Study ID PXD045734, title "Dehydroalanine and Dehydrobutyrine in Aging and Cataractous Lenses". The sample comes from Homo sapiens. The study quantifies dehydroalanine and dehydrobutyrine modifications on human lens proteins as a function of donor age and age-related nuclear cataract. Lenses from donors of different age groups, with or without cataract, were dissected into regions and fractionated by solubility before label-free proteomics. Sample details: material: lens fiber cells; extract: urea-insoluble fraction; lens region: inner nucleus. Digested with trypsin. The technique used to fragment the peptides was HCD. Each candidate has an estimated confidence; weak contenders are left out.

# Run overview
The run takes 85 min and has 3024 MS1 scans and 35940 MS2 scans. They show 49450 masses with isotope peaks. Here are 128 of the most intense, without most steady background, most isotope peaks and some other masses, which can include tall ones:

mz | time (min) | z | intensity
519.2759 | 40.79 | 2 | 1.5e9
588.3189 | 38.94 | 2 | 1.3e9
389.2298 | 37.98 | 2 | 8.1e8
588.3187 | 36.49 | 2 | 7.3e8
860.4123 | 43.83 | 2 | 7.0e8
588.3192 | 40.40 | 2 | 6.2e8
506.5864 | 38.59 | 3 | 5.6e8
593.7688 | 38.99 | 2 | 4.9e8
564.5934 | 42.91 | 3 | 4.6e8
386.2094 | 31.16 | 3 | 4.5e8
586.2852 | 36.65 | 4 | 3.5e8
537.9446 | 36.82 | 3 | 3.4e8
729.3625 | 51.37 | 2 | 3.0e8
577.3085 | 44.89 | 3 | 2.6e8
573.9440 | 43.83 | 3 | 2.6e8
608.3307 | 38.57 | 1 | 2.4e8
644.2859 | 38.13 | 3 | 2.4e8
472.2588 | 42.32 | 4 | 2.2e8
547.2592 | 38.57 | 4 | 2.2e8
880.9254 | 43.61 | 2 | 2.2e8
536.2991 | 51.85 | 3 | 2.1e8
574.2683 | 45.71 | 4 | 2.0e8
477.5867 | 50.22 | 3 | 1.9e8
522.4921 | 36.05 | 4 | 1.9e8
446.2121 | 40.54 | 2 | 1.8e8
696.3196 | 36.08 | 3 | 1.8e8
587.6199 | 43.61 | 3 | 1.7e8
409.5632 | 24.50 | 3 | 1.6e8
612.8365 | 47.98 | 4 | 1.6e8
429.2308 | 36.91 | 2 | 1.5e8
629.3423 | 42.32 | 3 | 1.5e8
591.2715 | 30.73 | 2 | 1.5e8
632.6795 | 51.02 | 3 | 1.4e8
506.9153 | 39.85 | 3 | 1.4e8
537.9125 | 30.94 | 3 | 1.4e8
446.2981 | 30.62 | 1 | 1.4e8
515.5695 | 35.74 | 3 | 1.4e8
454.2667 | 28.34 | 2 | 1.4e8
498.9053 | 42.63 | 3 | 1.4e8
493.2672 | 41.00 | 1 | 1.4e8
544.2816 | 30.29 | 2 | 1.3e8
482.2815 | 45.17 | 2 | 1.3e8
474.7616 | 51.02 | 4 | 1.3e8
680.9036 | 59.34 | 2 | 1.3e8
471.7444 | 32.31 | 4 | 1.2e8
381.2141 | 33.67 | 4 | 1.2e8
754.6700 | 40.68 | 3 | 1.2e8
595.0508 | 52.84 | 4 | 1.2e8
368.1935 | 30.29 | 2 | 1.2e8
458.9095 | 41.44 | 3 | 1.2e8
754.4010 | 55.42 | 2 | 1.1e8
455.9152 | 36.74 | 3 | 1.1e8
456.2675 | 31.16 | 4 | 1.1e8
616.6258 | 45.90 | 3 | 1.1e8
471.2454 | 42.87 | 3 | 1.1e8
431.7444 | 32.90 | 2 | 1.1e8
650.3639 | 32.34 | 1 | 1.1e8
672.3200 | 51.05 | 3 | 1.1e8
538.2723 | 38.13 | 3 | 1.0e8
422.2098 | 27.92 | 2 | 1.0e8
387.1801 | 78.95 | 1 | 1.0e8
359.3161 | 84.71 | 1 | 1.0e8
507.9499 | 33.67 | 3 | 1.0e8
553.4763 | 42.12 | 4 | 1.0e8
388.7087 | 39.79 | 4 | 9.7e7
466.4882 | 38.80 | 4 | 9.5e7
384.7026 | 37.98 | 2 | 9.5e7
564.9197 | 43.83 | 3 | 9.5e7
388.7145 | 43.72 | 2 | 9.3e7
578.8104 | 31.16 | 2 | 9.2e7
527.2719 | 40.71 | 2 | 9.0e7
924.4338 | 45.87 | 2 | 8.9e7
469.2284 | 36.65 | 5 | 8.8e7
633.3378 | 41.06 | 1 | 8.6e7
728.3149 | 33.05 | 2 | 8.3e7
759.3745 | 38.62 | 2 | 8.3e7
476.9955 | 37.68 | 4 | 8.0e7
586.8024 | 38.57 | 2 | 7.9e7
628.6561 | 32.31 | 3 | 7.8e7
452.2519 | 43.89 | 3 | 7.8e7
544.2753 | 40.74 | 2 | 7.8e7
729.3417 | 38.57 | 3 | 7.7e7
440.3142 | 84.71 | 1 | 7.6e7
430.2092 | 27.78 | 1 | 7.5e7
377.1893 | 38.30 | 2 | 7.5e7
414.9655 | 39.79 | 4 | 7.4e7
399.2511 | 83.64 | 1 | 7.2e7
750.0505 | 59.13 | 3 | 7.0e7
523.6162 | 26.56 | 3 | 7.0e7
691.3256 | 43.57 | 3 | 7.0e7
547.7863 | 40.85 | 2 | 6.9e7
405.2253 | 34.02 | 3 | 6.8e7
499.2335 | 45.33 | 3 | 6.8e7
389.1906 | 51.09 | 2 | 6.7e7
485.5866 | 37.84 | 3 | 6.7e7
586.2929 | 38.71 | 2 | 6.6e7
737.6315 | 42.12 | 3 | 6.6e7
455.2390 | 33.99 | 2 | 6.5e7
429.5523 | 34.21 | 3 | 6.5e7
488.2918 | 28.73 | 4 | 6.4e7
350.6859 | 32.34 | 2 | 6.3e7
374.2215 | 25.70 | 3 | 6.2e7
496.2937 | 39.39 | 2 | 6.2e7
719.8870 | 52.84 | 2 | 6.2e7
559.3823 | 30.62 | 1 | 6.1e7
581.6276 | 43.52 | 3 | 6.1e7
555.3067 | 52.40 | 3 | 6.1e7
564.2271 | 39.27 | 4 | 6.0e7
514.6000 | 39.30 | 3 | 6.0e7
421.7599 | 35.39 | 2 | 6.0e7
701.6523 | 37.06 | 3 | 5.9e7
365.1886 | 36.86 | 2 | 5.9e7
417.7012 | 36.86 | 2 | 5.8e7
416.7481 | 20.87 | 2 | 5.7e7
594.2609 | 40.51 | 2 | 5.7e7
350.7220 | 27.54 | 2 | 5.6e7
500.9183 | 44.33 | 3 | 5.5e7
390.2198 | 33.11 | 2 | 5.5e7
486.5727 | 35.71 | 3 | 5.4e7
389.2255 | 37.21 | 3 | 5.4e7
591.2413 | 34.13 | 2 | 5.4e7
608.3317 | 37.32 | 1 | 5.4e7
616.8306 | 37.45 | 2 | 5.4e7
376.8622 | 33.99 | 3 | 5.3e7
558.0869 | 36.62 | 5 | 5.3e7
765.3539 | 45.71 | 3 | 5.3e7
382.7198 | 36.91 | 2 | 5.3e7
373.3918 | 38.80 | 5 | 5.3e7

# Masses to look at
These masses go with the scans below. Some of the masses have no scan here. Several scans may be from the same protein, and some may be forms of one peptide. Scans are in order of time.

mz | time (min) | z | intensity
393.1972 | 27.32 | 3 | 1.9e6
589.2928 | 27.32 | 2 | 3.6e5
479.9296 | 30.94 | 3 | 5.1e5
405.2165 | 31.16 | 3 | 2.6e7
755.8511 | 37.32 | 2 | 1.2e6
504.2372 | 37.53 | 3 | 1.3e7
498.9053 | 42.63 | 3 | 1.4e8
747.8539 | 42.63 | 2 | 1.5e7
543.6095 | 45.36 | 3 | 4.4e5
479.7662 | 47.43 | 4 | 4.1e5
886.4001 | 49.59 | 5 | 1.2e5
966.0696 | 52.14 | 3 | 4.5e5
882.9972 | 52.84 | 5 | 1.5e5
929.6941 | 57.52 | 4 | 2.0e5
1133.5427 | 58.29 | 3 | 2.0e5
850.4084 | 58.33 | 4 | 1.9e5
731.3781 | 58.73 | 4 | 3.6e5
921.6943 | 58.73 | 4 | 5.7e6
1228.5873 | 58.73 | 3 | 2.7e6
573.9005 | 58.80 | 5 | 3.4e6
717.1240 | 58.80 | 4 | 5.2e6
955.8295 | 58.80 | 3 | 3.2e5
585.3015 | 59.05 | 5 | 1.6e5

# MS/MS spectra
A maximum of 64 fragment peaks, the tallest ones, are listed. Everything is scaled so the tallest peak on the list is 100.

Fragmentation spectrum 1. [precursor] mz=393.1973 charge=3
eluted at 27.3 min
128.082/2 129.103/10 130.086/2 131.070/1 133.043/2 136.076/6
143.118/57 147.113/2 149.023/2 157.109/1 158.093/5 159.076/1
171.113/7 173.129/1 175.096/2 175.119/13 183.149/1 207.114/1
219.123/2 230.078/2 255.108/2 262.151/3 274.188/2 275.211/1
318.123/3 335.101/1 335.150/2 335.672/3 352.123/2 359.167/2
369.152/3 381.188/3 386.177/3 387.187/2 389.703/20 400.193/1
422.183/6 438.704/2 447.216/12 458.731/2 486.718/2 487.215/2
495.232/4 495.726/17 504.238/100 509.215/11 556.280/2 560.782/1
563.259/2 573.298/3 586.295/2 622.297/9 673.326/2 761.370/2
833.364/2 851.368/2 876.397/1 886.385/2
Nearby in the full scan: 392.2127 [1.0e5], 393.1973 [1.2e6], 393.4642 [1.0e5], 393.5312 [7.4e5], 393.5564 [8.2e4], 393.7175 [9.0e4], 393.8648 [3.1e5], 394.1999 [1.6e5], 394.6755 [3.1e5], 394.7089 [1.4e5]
Assignment: GLNDRLSSC(cam)R
Confidence: 99%
From: Gamma-crystallin S (CRYGS, P22914)
Annotated peaks:
y1: 175.119
y2: 335.150
y3: 422.183
y4: 509.215
y4 2+: 255.108
y5: 622.297
y6 2+: 389.703
y7 2+: 447.216
y8 2+: 504.238
y9 2+: 560.782
b2: 171.113
b5: 556.280
y1-H2O: 157.109
y1-NH3: 158.093
y2-NH3: 318.123
y6-NH3: 761.370
y6-NH3 2+: 381.188
y7-NH3: 876.397
y7-NH3 2+: 438.704
y8-H2O 2+: 495.232
y8-NH3 2+: 495.726
a2: 143.118
ND internal: 230.078
SSC(cam) internal: 335.101
NDR internal: 386.177
imm C(cam): 133.043

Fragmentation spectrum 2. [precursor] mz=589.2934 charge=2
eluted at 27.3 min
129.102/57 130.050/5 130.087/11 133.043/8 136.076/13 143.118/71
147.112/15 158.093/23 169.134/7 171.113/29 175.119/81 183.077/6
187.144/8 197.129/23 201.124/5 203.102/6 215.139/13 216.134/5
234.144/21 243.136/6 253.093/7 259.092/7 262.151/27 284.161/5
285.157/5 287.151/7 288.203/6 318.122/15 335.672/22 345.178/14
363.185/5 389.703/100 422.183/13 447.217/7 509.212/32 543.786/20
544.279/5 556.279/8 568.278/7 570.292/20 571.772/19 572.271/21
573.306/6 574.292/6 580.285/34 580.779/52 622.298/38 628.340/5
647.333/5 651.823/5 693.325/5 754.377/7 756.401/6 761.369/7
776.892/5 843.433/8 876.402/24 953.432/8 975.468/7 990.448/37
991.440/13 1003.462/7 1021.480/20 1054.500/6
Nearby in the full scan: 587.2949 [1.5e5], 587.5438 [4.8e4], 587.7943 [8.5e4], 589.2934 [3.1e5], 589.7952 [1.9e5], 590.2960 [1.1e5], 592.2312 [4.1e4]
The same neutral mass as scan 1, at another charge and at about the same time. Shared peaks include scan 1's b2, b5, y1, y3, y4, y5, y6 2+ and y7 2+.
Assignment: GLNDRLSSC(cam)R
Confidence: 99%
From: Gamma-crystallin S (CRYGS, P22914)
Annotated peaks:
y1: 175.119
y3: 422.183
y4: 509.212
y5: 622.298
y6 2+: 389.703
y7 2+: 447.217
b2: 171.113
b3: 285.157
b5: 556.279
b7: 756.401
b8: 843.433
b9: 1003.462
y1-NH3: 158.093
y2-NH3: 318.122
y6-NH3: 761.369
y7-NH3: 876.402
y8-NH3: 990.448
a2: 143.118
a9: 975.468
precursor-H2O 2+: 580.285
precursor-NH3 2+: 580.779
LS internal: 201.124
imm C(cam): 133.043

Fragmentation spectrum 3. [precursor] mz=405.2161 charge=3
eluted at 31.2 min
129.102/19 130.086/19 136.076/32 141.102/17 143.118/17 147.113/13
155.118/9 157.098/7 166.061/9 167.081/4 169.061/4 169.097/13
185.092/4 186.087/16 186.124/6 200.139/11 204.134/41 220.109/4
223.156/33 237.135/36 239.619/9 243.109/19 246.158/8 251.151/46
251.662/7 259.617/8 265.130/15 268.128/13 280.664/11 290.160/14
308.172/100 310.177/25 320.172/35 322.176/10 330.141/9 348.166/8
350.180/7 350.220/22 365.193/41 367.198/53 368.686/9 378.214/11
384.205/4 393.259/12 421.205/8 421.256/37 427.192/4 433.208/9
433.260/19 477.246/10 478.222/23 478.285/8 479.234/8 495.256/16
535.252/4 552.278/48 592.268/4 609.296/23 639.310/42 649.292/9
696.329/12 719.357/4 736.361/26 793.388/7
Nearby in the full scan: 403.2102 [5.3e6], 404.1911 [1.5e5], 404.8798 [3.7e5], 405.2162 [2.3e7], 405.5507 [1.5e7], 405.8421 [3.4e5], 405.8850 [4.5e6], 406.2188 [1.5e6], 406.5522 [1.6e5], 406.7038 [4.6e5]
Assignment: (cam)-AVHLPSGGQYK
Confidence: 45%
Also possible: AVH(cam)LPSGGQYK 25%
Positional isomers that this scan does not fully resolve.
From: Gamma-crystallin S (CRYGS, P22914), if the peptide is right
Annotated peaks for the leading candidate:
y1: 147.113
y2: 310.177
y4: 495.256
y5: 552.278
y6: 639.310
y7: 736.361
y7 2+: 368.686
b3: 365.193
y1-H2O: 129.102
y1-NH3: 130.086
y3-NH3: 421.205
y4-H2O: 477.246
y4-NH3 2+: 239.619
y5-NH3: 535.252
y5-NH3 2+: 268.128
a2: 200.139
GGQ internal: 243.109
SGGQ internal: 330.141
VHL internal: 350.220
PSGGQ internal: 427.192
imm Y: 136.076

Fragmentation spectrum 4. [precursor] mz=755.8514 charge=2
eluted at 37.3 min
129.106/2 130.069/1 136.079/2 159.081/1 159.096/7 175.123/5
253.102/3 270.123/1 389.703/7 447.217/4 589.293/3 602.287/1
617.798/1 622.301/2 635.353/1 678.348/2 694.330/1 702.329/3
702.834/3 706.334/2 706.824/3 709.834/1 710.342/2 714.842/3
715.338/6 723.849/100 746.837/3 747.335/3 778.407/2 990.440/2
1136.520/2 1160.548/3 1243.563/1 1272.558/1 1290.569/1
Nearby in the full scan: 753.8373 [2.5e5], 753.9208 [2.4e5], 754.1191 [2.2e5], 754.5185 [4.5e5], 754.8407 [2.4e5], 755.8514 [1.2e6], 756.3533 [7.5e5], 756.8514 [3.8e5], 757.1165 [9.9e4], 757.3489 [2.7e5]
Compared with scan 2, the neutral mass is about 333.12 Da heavier. Recurring here: that scan's y5, y6 2+ and y7 2+.
Assignment: WM(ox)GLNDRLSSC(cam)R
Confidence: 90%
From: Gamma-crystallin S (CRYGS, P22914)
Annotated peaks:
y5: 622.301
y6: 778.407
y6 2+: 389.703
y7 2+: 447.217
y10 2+: 589.293
y8-NH3: 990.440
y10-NH3: 1160.548
b2-CH4SO: 270.123
precursor-CH4SO 2+: 723.849
precursor-H2O 2+: 746.837
precursor-NH3 2+: 747.335

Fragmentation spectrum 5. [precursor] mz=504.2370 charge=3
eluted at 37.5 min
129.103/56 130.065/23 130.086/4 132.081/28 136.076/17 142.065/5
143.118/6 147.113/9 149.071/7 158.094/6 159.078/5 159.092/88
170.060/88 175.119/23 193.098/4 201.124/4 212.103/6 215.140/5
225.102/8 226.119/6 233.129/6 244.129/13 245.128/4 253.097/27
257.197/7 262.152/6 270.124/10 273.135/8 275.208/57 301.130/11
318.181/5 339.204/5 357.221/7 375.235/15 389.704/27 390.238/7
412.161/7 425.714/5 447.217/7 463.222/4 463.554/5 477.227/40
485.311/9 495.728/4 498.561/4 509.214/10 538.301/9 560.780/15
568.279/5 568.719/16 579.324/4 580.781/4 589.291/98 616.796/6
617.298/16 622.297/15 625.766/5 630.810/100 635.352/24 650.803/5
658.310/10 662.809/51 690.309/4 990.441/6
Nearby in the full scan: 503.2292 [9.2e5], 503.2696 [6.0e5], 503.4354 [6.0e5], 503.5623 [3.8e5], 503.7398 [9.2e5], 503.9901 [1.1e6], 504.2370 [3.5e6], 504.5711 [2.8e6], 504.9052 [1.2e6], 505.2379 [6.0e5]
The same neutral mass as scan 4, in a different charge state and at about the same time. Shared peaks include scan 4's y5, y6 2+, y7 2+ and y10 2+.
Assignment: WM(ox)GLNDRLSSC(cam)R
Confidence: 99%
From: Gamma-crystallin S (CRYGS, P22914)
Annotated peaks:
y1: 175.119
y4: 509.214
y5: 622.297
y6 2+: 389.704
y7 2+: 447.217
y9 2+: 560.780
y10 2+: 589.291
y11 2+: 662.809
y1-NH3: 158.094
y8-NH3: 990.441
y8-NH3 2+: 495.728
y10-NH3 2+: 580.781
y11-CH4SO 2+: 630.810
b2-CH4SO: 270.124
precursor-NH3 3+: 498.561
imm W: 159.092

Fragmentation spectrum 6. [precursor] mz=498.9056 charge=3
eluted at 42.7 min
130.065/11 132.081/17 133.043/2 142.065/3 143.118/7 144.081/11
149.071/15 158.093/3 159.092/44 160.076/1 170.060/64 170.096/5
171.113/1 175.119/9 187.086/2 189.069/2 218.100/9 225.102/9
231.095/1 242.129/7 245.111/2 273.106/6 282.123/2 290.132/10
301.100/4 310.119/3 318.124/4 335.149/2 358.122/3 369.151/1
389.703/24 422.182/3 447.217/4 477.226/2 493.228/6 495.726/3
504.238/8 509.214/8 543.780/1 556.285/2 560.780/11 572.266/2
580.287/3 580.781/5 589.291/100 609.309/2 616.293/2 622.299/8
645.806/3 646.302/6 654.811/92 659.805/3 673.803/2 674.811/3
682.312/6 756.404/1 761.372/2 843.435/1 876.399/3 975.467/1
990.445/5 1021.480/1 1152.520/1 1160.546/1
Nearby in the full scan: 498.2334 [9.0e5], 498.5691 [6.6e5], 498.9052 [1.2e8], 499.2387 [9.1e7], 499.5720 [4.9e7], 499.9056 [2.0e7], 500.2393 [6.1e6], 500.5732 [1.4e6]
Compared with scan 4, the neutral mass is about 15.99 Da lighter. The peaks in common include that scan's y5, y6 2+, y7 2+ and y10 2+.
Assignment: WMGLNDRLSSC(cam)R
Confidence: 99%
From: Gamma-crystallin S (CRYGS, P22914)
Annotated peaks:
y1: 175.119
y2: 335.149
y3: 422.182
y4: 509.214
y5: 622.299
y6 2+: 389.703
y7 2+: 447.217
y8 2+: 504.238
y9 2+: 560.780
y10 2+: 589.291
y11 2+: 654.811
b2: 318.124
b10: 1160.546
b10 2+: 580.781
y1-NH3: 158.093
y6-NH3: 761.372
y7-NH3: 876.399
y8-NH3: 990.445
y8-NH3 2+: 495.726
y10-H2O 2+: 580.287
y11-H2O 2+: 645.806
y11-NH3 2+: 646.302
b10-NH3 2+: 572.266
a2: 290.132
precursor-NH3 3+: 493.228
GL-CO internal: 143.118
GL internal: 171.113
MG internal: 189.069
imm C(cam): 133.043
imm W: 159.092

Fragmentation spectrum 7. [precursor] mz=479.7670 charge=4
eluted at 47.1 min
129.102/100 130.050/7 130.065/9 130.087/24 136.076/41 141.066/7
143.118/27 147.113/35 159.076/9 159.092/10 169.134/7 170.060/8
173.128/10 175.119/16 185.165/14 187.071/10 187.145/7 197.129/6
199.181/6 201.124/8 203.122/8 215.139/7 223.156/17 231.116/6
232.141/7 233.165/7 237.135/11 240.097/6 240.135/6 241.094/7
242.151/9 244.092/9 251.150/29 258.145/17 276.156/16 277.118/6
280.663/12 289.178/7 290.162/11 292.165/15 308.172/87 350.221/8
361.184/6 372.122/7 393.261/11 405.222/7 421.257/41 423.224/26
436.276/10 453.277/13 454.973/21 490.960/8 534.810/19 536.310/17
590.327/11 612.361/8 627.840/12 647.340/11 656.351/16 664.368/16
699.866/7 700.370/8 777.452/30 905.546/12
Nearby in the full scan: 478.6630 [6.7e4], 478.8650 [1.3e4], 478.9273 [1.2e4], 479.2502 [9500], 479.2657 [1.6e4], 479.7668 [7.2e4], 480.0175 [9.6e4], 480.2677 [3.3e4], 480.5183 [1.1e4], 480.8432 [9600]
Assignment: AVHLPSGGQ(deam)YKIQIFEK
Confidence: 95%
From: Gamma-crystallin S (CRYGS, P22914)
Annotated peaks:
y1: 147.113
y2: 276.156
y3: 423.224
y4: 536.310
y5: 664.368
y6: 777.452
y7: 905.546
y7 2+: 453.277
y8 2+: 534.810
y10 2+: 627.840
y11 2+: 656.351
y12 2+: 699.866
b3: 308.172
b4: 421.257
y1-H2O: 129.102
y1-NH3: 130.087
y2-H2O: 258.145
y5-NH3: 647.340
y9-H2O 2+: 590.327
b3-H2O: 290.162
a2: 143.118
a4: 393.261
GQ(deam)-CO internal: 159.076
GQ(deam) internal: 187.071
HL-CO internal: 223.156
VH internal: 237.135
IQ internal: 242.151
GGQ(deam) internal: 244.092
HL internal: 251.150
FE internal: 277.118
YK internal: 292.165
VHL internal: 350.221
imm Y: 136.076
y12 2+ 13C: 700.370

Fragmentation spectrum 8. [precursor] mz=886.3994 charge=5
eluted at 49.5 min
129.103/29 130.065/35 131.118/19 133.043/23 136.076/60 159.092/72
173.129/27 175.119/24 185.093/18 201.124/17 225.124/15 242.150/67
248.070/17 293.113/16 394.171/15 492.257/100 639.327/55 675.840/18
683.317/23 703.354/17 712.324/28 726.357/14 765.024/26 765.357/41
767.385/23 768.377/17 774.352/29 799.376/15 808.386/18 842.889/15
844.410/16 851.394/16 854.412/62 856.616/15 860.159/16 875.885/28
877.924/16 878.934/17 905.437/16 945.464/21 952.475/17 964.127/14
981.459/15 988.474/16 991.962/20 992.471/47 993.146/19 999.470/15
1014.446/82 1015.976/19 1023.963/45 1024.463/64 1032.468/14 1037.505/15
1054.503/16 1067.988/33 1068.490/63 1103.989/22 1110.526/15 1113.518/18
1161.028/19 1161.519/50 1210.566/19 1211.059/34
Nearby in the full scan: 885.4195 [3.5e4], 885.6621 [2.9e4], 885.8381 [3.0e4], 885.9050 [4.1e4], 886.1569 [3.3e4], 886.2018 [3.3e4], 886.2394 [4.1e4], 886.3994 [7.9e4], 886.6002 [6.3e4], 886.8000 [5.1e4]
Assignment: IQIFEKGDFSGQMYETTEDC(cam)PSIM(ox)EQFHMREIHSC(cam)K with an M+3 precursor
Confidence: 20%
Also possible: IQIFEKGDFSGQMYETTEDC(cam)PSIMEQFHM(ox)REIHSC(cam)K with an M+3 precursor 15%; IQIFEKGDFSGQM(ox)YETTEDC(cam)PSIMEQFHMREIHSC(cam)K with an M+3 precursor 10%
Positional isomers that this scan does not fully resolve.
From: Gamma-crystallin S (CRYGS, P22914), if the peptide is right
Annotated peaks for the leading candidate:
y3: 394.171
b2: 242.150
b12 2+: 675.840
b17 2+: 988.474
y1-H2O: 129.103
b2-NH3: 225.124
imm C(cam): 133.043
imm Y: 136.076

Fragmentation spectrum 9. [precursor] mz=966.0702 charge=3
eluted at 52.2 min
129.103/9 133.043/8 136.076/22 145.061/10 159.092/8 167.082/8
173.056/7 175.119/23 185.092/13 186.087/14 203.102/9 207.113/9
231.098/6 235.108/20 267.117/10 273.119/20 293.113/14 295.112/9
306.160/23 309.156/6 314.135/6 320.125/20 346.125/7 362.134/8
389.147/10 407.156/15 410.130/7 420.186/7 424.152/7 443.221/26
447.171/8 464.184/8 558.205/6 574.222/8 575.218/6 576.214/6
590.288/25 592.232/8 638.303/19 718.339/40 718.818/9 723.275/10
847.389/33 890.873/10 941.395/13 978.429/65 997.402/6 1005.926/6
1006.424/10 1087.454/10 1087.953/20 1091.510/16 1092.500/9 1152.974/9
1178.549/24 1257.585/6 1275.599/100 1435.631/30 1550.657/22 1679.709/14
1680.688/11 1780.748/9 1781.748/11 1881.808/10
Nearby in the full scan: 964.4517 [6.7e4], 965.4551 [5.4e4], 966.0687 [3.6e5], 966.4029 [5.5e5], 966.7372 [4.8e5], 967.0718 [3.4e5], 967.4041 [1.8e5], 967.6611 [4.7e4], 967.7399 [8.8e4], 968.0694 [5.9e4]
Assignment: GDFSGQMYETTEDC(cam)PSIMEQFHMR
Confidence: 99%
From: Gamma-crystallin S (CRYGS, P22914)
Annotated peaks:
y1: 175.119
y2: 306.160
y3: 443.221
y4: 590.288
y5: 718.339
y6: 847.389
y7: 978.429
y8: 1091.510
y9: 1178.549
y10: 1275.599
y10 2+: 638.303
y11: 1435.631
y12: 1550.657
y13: 1679.709
y14: 1780.748
y14 2+: 890.873
y15: 1881.808
y15 2+: 941.395
y16 2+: 1005.926
y17 2+: 1087.454
y18 2+: 1152.974
b2: 173.056
b3: 320.125
b4: 407.156
b6: 592.232
b7: 723.275
y10-H2O: 1257.585
y16-NH3 2+: 997.402
b4-H2O: 389.147
b6-H2O: 574.222
a2: 145.061
PS-H2O internal: 167.082
PS internal: 185.092
GQ internal: 186.087
TT internal: 203.102
FS-CO internal: 207.113
ET internal: 231.098
FS internal: 235.108
MY-CO internal: 267.117
SGQ internal: 273.119
YE internal: 293.113
MY internal: 295.112
TED internal: 346.125
FSGQ internal: 420.186
MYE internal: 424.152
TTED internal: 447.171
imm C(cam): 133.043
imm Y: 136.076
y16 2+ 13C: 1006.424
y17 2+ 13C: 1087.953
y14 13C: 1781.748

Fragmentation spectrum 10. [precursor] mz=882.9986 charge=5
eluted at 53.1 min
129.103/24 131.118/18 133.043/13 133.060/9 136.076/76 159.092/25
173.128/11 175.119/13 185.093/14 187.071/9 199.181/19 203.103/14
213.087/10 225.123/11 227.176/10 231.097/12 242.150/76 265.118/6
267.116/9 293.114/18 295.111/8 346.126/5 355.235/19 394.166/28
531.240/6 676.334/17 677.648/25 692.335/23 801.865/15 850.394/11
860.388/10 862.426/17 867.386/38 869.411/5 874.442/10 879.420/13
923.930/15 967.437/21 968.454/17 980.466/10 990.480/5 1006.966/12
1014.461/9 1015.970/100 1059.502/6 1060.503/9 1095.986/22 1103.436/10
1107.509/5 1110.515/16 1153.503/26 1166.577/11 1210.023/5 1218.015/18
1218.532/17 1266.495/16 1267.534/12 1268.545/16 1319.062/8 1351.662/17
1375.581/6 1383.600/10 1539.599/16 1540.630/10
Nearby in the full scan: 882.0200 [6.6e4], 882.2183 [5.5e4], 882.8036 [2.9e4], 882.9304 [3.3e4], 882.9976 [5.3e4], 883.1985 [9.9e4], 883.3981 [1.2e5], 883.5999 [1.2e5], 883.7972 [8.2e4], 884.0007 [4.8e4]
Assignment: IQIFEKGDFSGQMYETTEDC(cam)PSIMEQ(deam)FHMREIHSC(cam)K with an M+1 precursor
Confidence: 35%
Also possible: IQIFEKGDFSGQ(deam)MYETTEDC(cam)PSIMEQ(deam)FHMREIHSC(cam)K 25%
Deamidation and a 13C precursor both add about 1 Da.
From: Gamma-crystallin S (CRYGS, P22914), if the peptide is right
Annotated peaks for the leading candidate:
y4: 531.240
y8: 1060.503
y12 2+: 801.865
y13 2+: 867.386
y14 2+: 923.930
y15 2+: 967.437
y16 2+: 1015.970
y16 3+: 677.648
y17 2+: 1095.986
y18 2+: 1153.503
y19 2+: 1218.015
y20 2+: 1268.545
y21 2+: 1319.062
y22 2+: 1383.600
b2: 242.150
b3: 355.235
b19 2+: 1110.515
y1-H2O: 129.103
y16-H2O 2+: 1006.966
b2-NH3: 225.123
PS internal: 185.093
TT internal: 203.103
ET-H2O internal: 213.087
ET internal: 231.097
YE-CO internal: 265.118
MY-CO internal: 267.116
YE internal: 293.114
MY internal: 295.111
TED internal: 346.126
YET internal: 394.166
imm C(cam): 133.043
imm Y: 136.076

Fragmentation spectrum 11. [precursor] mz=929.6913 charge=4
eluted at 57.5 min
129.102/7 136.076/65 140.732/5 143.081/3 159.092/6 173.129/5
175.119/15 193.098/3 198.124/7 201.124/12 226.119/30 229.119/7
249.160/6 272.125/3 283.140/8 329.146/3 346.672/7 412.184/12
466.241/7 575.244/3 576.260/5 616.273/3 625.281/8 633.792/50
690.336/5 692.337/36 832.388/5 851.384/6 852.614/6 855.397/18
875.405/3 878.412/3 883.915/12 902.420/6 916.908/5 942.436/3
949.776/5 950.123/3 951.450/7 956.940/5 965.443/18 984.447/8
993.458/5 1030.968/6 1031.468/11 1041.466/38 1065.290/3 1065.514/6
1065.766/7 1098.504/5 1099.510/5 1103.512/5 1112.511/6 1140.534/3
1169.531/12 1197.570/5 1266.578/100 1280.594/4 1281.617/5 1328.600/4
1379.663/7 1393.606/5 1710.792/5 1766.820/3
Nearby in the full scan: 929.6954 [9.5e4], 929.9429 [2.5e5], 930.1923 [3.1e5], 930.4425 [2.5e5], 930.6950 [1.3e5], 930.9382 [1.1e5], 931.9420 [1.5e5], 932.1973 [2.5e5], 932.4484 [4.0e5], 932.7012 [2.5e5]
Assignment: VEGGTW(diox)AVYERPNFAGYMYILPQGEYPEYQR
Confidence: 80%
From: Gamma-crystallin S (CRYGS, P22914), if the peptide is right
Annotated peaks:
y1: 175.119
y3: 466.241
y5: 692.337
y5 2+: 346.672
y6: 855.397
y7: 984.447
y8: 1041.466
y9: 1169.531
y10: 1266.578
y10 2+: 633.792
y11: 1379.663
y11 2+: 690.336
b2: 229.119
b8: 832.388
b11: 1280.594
b16: 1766.820
b16 2+: 883.915
b17 2+: 965.443
b18 2+: 1030.968
y9-H2O 2+: 576.260
y10-NH3 2+: 625.281
b16-NH3 2+: 875.405
b17-NH3 2+: 956.940
a2: 201.124
PQ-CO internal: 198.124
PQ internal: 226.119
PQG internal: 283.140
PQGE internal: 412.184
PQGEY internal: 575.244
imm Y: 136.076
imm W: 159.092
b18 2+ 13C: 1031.468

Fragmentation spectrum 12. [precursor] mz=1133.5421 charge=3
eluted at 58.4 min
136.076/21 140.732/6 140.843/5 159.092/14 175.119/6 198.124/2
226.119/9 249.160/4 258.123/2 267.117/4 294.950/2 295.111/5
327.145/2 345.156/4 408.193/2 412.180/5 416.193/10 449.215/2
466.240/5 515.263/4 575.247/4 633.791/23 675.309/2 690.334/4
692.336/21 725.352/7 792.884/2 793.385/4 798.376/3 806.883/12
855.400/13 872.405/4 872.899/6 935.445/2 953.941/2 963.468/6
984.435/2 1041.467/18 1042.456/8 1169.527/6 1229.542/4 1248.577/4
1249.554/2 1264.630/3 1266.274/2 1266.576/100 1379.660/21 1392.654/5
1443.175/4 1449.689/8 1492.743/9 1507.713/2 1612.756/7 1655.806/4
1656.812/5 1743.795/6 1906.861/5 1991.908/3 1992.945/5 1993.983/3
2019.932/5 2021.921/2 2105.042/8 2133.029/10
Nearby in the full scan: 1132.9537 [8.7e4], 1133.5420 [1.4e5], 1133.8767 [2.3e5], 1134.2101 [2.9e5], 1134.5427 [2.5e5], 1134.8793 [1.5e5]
Assignment: GTWAVYERPNFAGYMYILPQGEYPEYQR
Confidence: 99%
From: Gamma-crystallin S (CRYGS, P22914)
Annotated peaks:
y1: 175.119
y3: 466.240
y5: 692.336
y6: 855.400
y7: 984.435
y8: 1041.467
y9: 1169.527
y10: 1266.576
y10 2+: 633.791
y11: 1379.660
y11 2+: 690.334
y12: 1492.743
y13: 1655.806
b3: 345.156
b4: 416.193
b5: 515.263
b8: 963.468
b13: 1449.689
b13 2+: 725.352
b14: 1612.756
b14 2+: 806.883
b15: 1743.795
b15 2+: 872.405
b16: 1906.861
b16 2+: 953.941
b17: 2019.932
b18: 2133.029
y3-NH3: 449.215
y5-NH3: 675.309
y10-H2O: 1248.577
y10-NH3: 1249.554
b3-H2O: 327.145
a18: 2105.042
PQ-CO internal: 198.124
PQ internal: 226.119
WA internal: 258.123
YM-CO internal: 267.117
YM internal: 295.111
MYI internal: 408.193
PQGE internal: 412.180
PQGEY internal: 575.247
imm Y: 136.076
imm W: 159.092
b15 2+ 13C: 872.899
y13 13C: 1656.812

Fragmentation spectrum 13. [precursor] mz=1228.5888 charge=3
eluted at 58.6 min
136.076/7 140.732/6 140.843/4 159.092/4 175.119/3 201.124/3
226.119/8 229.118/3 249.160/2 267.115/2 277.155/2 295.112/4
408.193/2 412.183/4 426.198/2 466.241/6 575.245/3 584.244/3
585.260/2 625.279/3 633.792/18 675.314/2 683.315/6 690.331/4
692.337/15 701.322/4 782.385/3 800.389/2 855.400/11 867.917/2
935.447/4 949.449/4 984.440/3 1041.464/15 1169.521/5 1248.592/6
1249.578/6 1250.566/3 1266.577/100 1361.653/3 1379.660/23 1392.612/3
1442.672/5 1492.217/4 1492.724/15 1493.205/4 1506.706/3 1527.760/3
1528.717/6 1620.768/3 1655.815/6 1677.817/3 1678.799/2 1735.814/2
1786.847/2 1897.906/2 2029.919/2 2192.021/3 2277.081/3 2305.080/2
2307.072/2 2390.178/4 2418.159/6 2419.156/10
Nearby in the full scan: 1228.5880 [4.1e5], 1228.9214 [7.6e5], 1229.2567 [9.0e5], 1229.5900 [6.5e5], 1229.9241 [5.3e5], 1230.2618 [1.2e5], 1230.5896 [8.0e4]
Relative to scan 12, this peptide measures about 285.14 Da heavier. Shared peaks include that scan's y7, y8, y9, y10, y10 2+, y11, y11 2+ and y13. Shifted by that mass, divided by the ion's charge: that scan's b4 to 701.322 (b7 here), b5 to 800.389 (b8 here), b8 to 1248.592 (b11 here), b13 2+ to 867.917 (b16 2+ here), b14 to 1897.906 (b17 here).
Assignment: VEGGTWAVYERPNFAGYMYILPQGEYPEYQR
Confidence: 99%
From: Gamma-crystallin S (CRYGS, P22914)
Annotated peaks:
y1: 175.119
y3: 466.241
y5: 692.337
y6: 855.400
y7: 984.440
y8: 1041.464
y9: 1169.521
y9 2+: 585.260
y10: 1266.577
y10 2+: 633.792
y11: 1379.660
y11 2+: 690.331
y13: 1655.815
y14: 1786.847
y23 2+: 1442.672
y24 2+: 1492.217
y26 2+: 1620.768
b2: 229.118
b7: 701.322
b8: 800.389
b11: 1248.592
b15: 1677.817
b16 2+: 867.917
b17: 1897.906
b17 2+: 949.449
b20: 2305.080
b21: 2418.159
y5-NH3: 675.314
y10-NH3 2+: 625.279
y11-H2O: 1361.653
b5-H2O: 426.198
b7-H2O: 683.315
b8-H2O: 782.385
a2: 201.124
a20: 2277.081
a21: 2390.178
PQ internal: 226.119
YI-CO internal: 249.160
YM-CO internal: 267.115
YI internal: 277.155
YM internal: 295.112
MYI internal: 408.193
PQGE internal: 412.183
PQGEY internal: 575.245
imm Y: 136.076
imm W: 159.092
b21 13C: 2419.156

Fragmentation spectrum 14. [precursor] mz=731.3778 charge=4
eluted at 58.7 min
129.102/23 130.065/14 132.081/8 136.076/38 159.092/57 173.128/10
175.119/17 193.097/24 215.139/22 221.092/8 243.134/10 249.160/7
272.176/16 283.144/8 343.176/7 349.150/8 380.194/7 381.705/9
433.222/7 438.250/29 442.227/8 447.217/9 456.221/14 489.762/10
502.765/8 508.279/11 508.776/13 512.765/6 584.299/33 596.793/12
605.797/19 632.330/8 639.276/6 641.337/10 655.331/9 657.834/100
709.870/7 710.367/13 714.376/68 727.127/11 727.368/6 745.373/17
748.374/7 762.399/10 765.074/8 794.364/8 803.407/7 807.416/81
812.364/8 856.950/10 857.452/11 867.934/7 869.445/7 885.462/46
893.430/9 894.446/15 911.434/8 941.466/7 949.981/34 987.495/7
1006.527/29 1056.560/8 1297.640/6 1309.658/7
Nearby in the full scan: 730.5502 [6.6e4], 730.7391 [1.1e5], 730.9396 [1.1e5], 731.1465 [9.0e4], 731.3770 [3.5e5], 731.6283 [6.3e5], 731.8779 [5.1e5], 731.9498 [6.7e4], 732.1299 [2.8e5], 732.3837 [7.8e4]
Assignment: not identified

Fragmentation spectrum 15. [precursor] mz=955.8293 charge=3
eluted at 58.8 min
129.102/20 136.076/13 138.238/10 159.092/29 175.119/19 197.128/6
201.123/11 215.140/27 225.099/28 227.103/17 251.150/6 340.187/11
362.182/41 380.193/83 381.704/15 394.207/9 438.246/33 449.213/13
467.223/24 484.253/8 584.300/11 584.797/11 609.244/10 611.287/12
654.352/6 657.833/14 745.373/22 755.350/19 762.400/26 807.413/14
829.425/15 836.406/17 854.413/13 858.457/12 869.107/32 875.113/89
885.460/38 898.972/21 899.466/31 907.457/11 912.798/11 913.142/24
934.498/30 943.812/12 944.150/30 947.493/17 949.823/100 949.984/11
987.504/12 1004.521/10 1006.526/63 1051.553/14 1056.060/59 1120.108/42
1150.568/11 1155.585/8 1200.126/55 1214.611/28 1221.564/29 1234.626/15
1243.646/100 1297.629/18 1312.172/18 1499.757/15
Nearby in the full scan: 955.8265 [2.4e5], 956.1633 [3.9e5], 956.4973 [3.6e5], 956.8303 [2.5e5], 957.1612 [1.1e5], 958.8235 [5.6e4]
Assignment: EIHSC(cam)KVLEGVWIFYELPNYRGR
Confidence: 99%
From: Gamma-crystallin S (CRYGS, P22914)
Annotated peaks:
y1: 175.119
y6: 762.400
y6 2+: 381.704
y7 2+: 438.246
y8: 1004.521
y9 2+: 584.300
y10 2+: 657.833
y12 2+: 807.413
y14 2+: 885.460
y15 2+: 949.984
y16 2+: 1006.526
y17 2+: 1056.060
y18 2+: 1120.108
y19 2+: 1200.126
y20 2+: 1243.646
y20 3+: 829.425
y21 2+: 1312.172
y21 3+: 875.113
b3: 380.193
b4: 467.223
b6: 755.350
b7: 854.413
b8 2+: 484.253
y6-NH3: 745.373
y7-NH3: 858.457
y8-NH3: 987.504
y9-NH3: 1150.568
y10-NH3: 1297.629
b3-H2O: 362.182
b4-H2O: 449.213
b5-H2O: 609.244
b7-H2O: 836.406
b11-H2O: 1234.626
a2: 215.140
precursor-H2O 3+: 949.823
HS internal: 225.099
IH internal: 251.150
ELP internal: 340.187
imm Y: 136.076
imm W: 159.092
y9 2+ 13C: 584.797

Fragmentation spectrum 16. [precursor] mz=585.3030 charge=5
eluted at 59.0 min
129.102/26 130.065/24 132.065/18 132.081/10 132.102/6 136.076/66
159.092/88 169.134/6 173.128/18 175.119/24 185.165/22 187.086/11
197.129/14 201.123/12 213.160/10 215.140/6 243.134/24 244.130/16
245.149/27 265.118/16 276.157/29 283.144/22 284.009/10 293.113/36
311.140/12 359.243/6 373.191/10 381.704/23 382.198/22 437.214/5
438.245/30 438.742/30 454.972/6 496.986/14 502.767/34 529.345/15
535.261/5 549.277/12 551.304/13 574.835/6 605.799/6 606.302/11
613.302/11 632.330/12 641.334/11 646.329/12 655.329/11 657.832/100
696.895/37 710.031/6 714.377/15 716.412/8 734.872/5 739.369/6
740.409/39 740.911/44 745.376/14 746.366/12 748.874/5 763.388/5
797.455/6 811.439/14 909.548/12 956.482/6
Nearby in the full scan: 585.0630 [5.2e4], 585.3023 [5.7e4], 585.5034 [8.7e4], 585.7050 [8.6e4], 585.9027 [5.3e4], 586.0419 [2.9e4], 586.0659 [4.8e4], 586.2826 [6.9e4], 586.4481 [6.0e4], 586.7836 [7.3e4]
Assignment: EIH(cam)SC(cam)KVLEGVWIFYELPNYRGR
Confidence: 45%
Also possible: (cam)-EIHSC(cam)KVLEGVWIFYELPNYRGR 20%; EIHSC(cam)K(cam)VLEGVWIFYELPNYRGR 5%
Positional isomers that this scan does not fully resolve.
From: Gamma-crystallin S (CRYGS, P22914), if the peptide is right
Annotated peaks for the leading candidate:
y1: 175.119
y4: 551.304
y4 2+: 276.157
y6 2+: 381.704
y7 2+: 438.245
y8 2+: 502.767
y10 2+: 657.832
y11 2+: 714.377
b2: 243.134
b3: 437.214
b10 2+: 605.799
b11 2+: 655.329
y6-NH3: 745.376
y6-NH3 2+: 373.191
b11-H2O 2+: 646.329
b12-H2O 2+: 739.369
a2: 215.140
VL-CO internal: 185.165
VL internal: 213.160
YE-CO internal: 265.118
FY-CO internal: 283.144
YE internal: 293.113
FY internal: 311.140
imm Y: 136.076
imm W: 159.092

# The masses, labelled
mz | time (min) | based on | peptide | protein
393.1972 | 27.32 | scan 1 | GLNDRLSSC(cam)R | CRYGS
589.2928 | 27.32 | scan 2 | GLNDRLSSC(cam)R | CRYGS
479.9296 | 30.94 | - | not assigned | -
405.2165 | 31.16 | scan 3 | (cam)-AVHLPSGGQYK (only a guess) | CRYGS, if the peptide is right
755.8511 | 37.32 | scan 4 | WM(ox)GLNDRLSSC(cam)R | CRYGS
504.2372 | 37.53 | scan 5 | WM(ox)GLNDRLSSC(cam)R | CRYGS
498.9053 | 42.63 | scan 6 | WMGLNDRLSSC(cam)R | CRYGS
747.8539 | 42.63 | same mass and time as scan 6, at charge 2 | WMGLNDRLSSC(cam)R | CRYGS
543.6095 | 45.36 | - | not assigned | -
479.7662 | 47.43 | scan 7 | AVHLPSGGQ(deam)YKIQIFEK | CRYGS
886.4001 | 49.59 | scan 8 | IQIFEKGDFSGQMYETTEDC(cam)PSIM(ox)EQFHMREIHSC(cam)K with an M+3 precursor (only a guess) | CRYGS, if the peptide is right
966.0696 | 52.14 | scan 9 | GDFSGQMYETTEDC(cam)PSIMEQFHMR | CRYGS
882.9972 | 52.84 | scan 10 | IQIFEKGDFSGQMYETTEDC(cam)PSIMEQ(deam)FHMREIHSC(cam)K with an M+1 precursor (only a guess) | CRYGS, if the peptide is right
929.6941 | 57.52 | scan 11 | VEGGTW(diox)AVYERPNFAGYMYILPQGEYPEYQR (uncertain) | CRYGS, if the peptide is right
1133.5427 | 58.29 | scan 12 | GTWAVYERPNFAGYMYILPQGEYPEYQR | CRYGS
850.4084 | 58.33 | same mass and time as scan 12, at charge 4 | GTWAVYERPNFAGYMYILPQGEYPEYQR | CRYGS
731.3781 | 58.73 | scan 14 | not assigned | -
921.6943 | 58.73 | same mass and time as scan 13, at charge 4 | VEGGTWAVYERPNFAGYMYILPQGEYPEYQR | CRYGS
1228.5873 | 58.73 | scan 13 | VEGGTWAVYERPNFAGYMYILPQGEYPEYQR | CRYGS
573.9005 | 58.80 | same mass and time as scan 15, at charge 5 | EIHSC(cam)KVLEGVWIFYELPNYRGR | CRYGS
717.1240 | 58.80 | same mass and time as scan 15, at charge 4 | EIHSC(cam)KVLEGVWIFYELPNYRGR | CRYGS
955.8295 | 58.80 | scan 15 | EIHSC(cam)KVLEGVWIFYELPNYRGR | CRYGS
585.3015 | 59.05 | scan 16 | EIH(cam)SC(cam)KVLEGVWIFYELPNYRGR (only a guess) | CRYGS, if the peptide is right

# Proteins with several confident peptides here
- Scans 1, 2, 4, 5, 6, 7, 9, 12, 13 and 15: 7 peptides of Gamma-crystallin S (CRYGS, P22914). These scans cover residues 42-148 of its 178 residues. Scans 3, 8, 10, 11 and 16 may belong here too.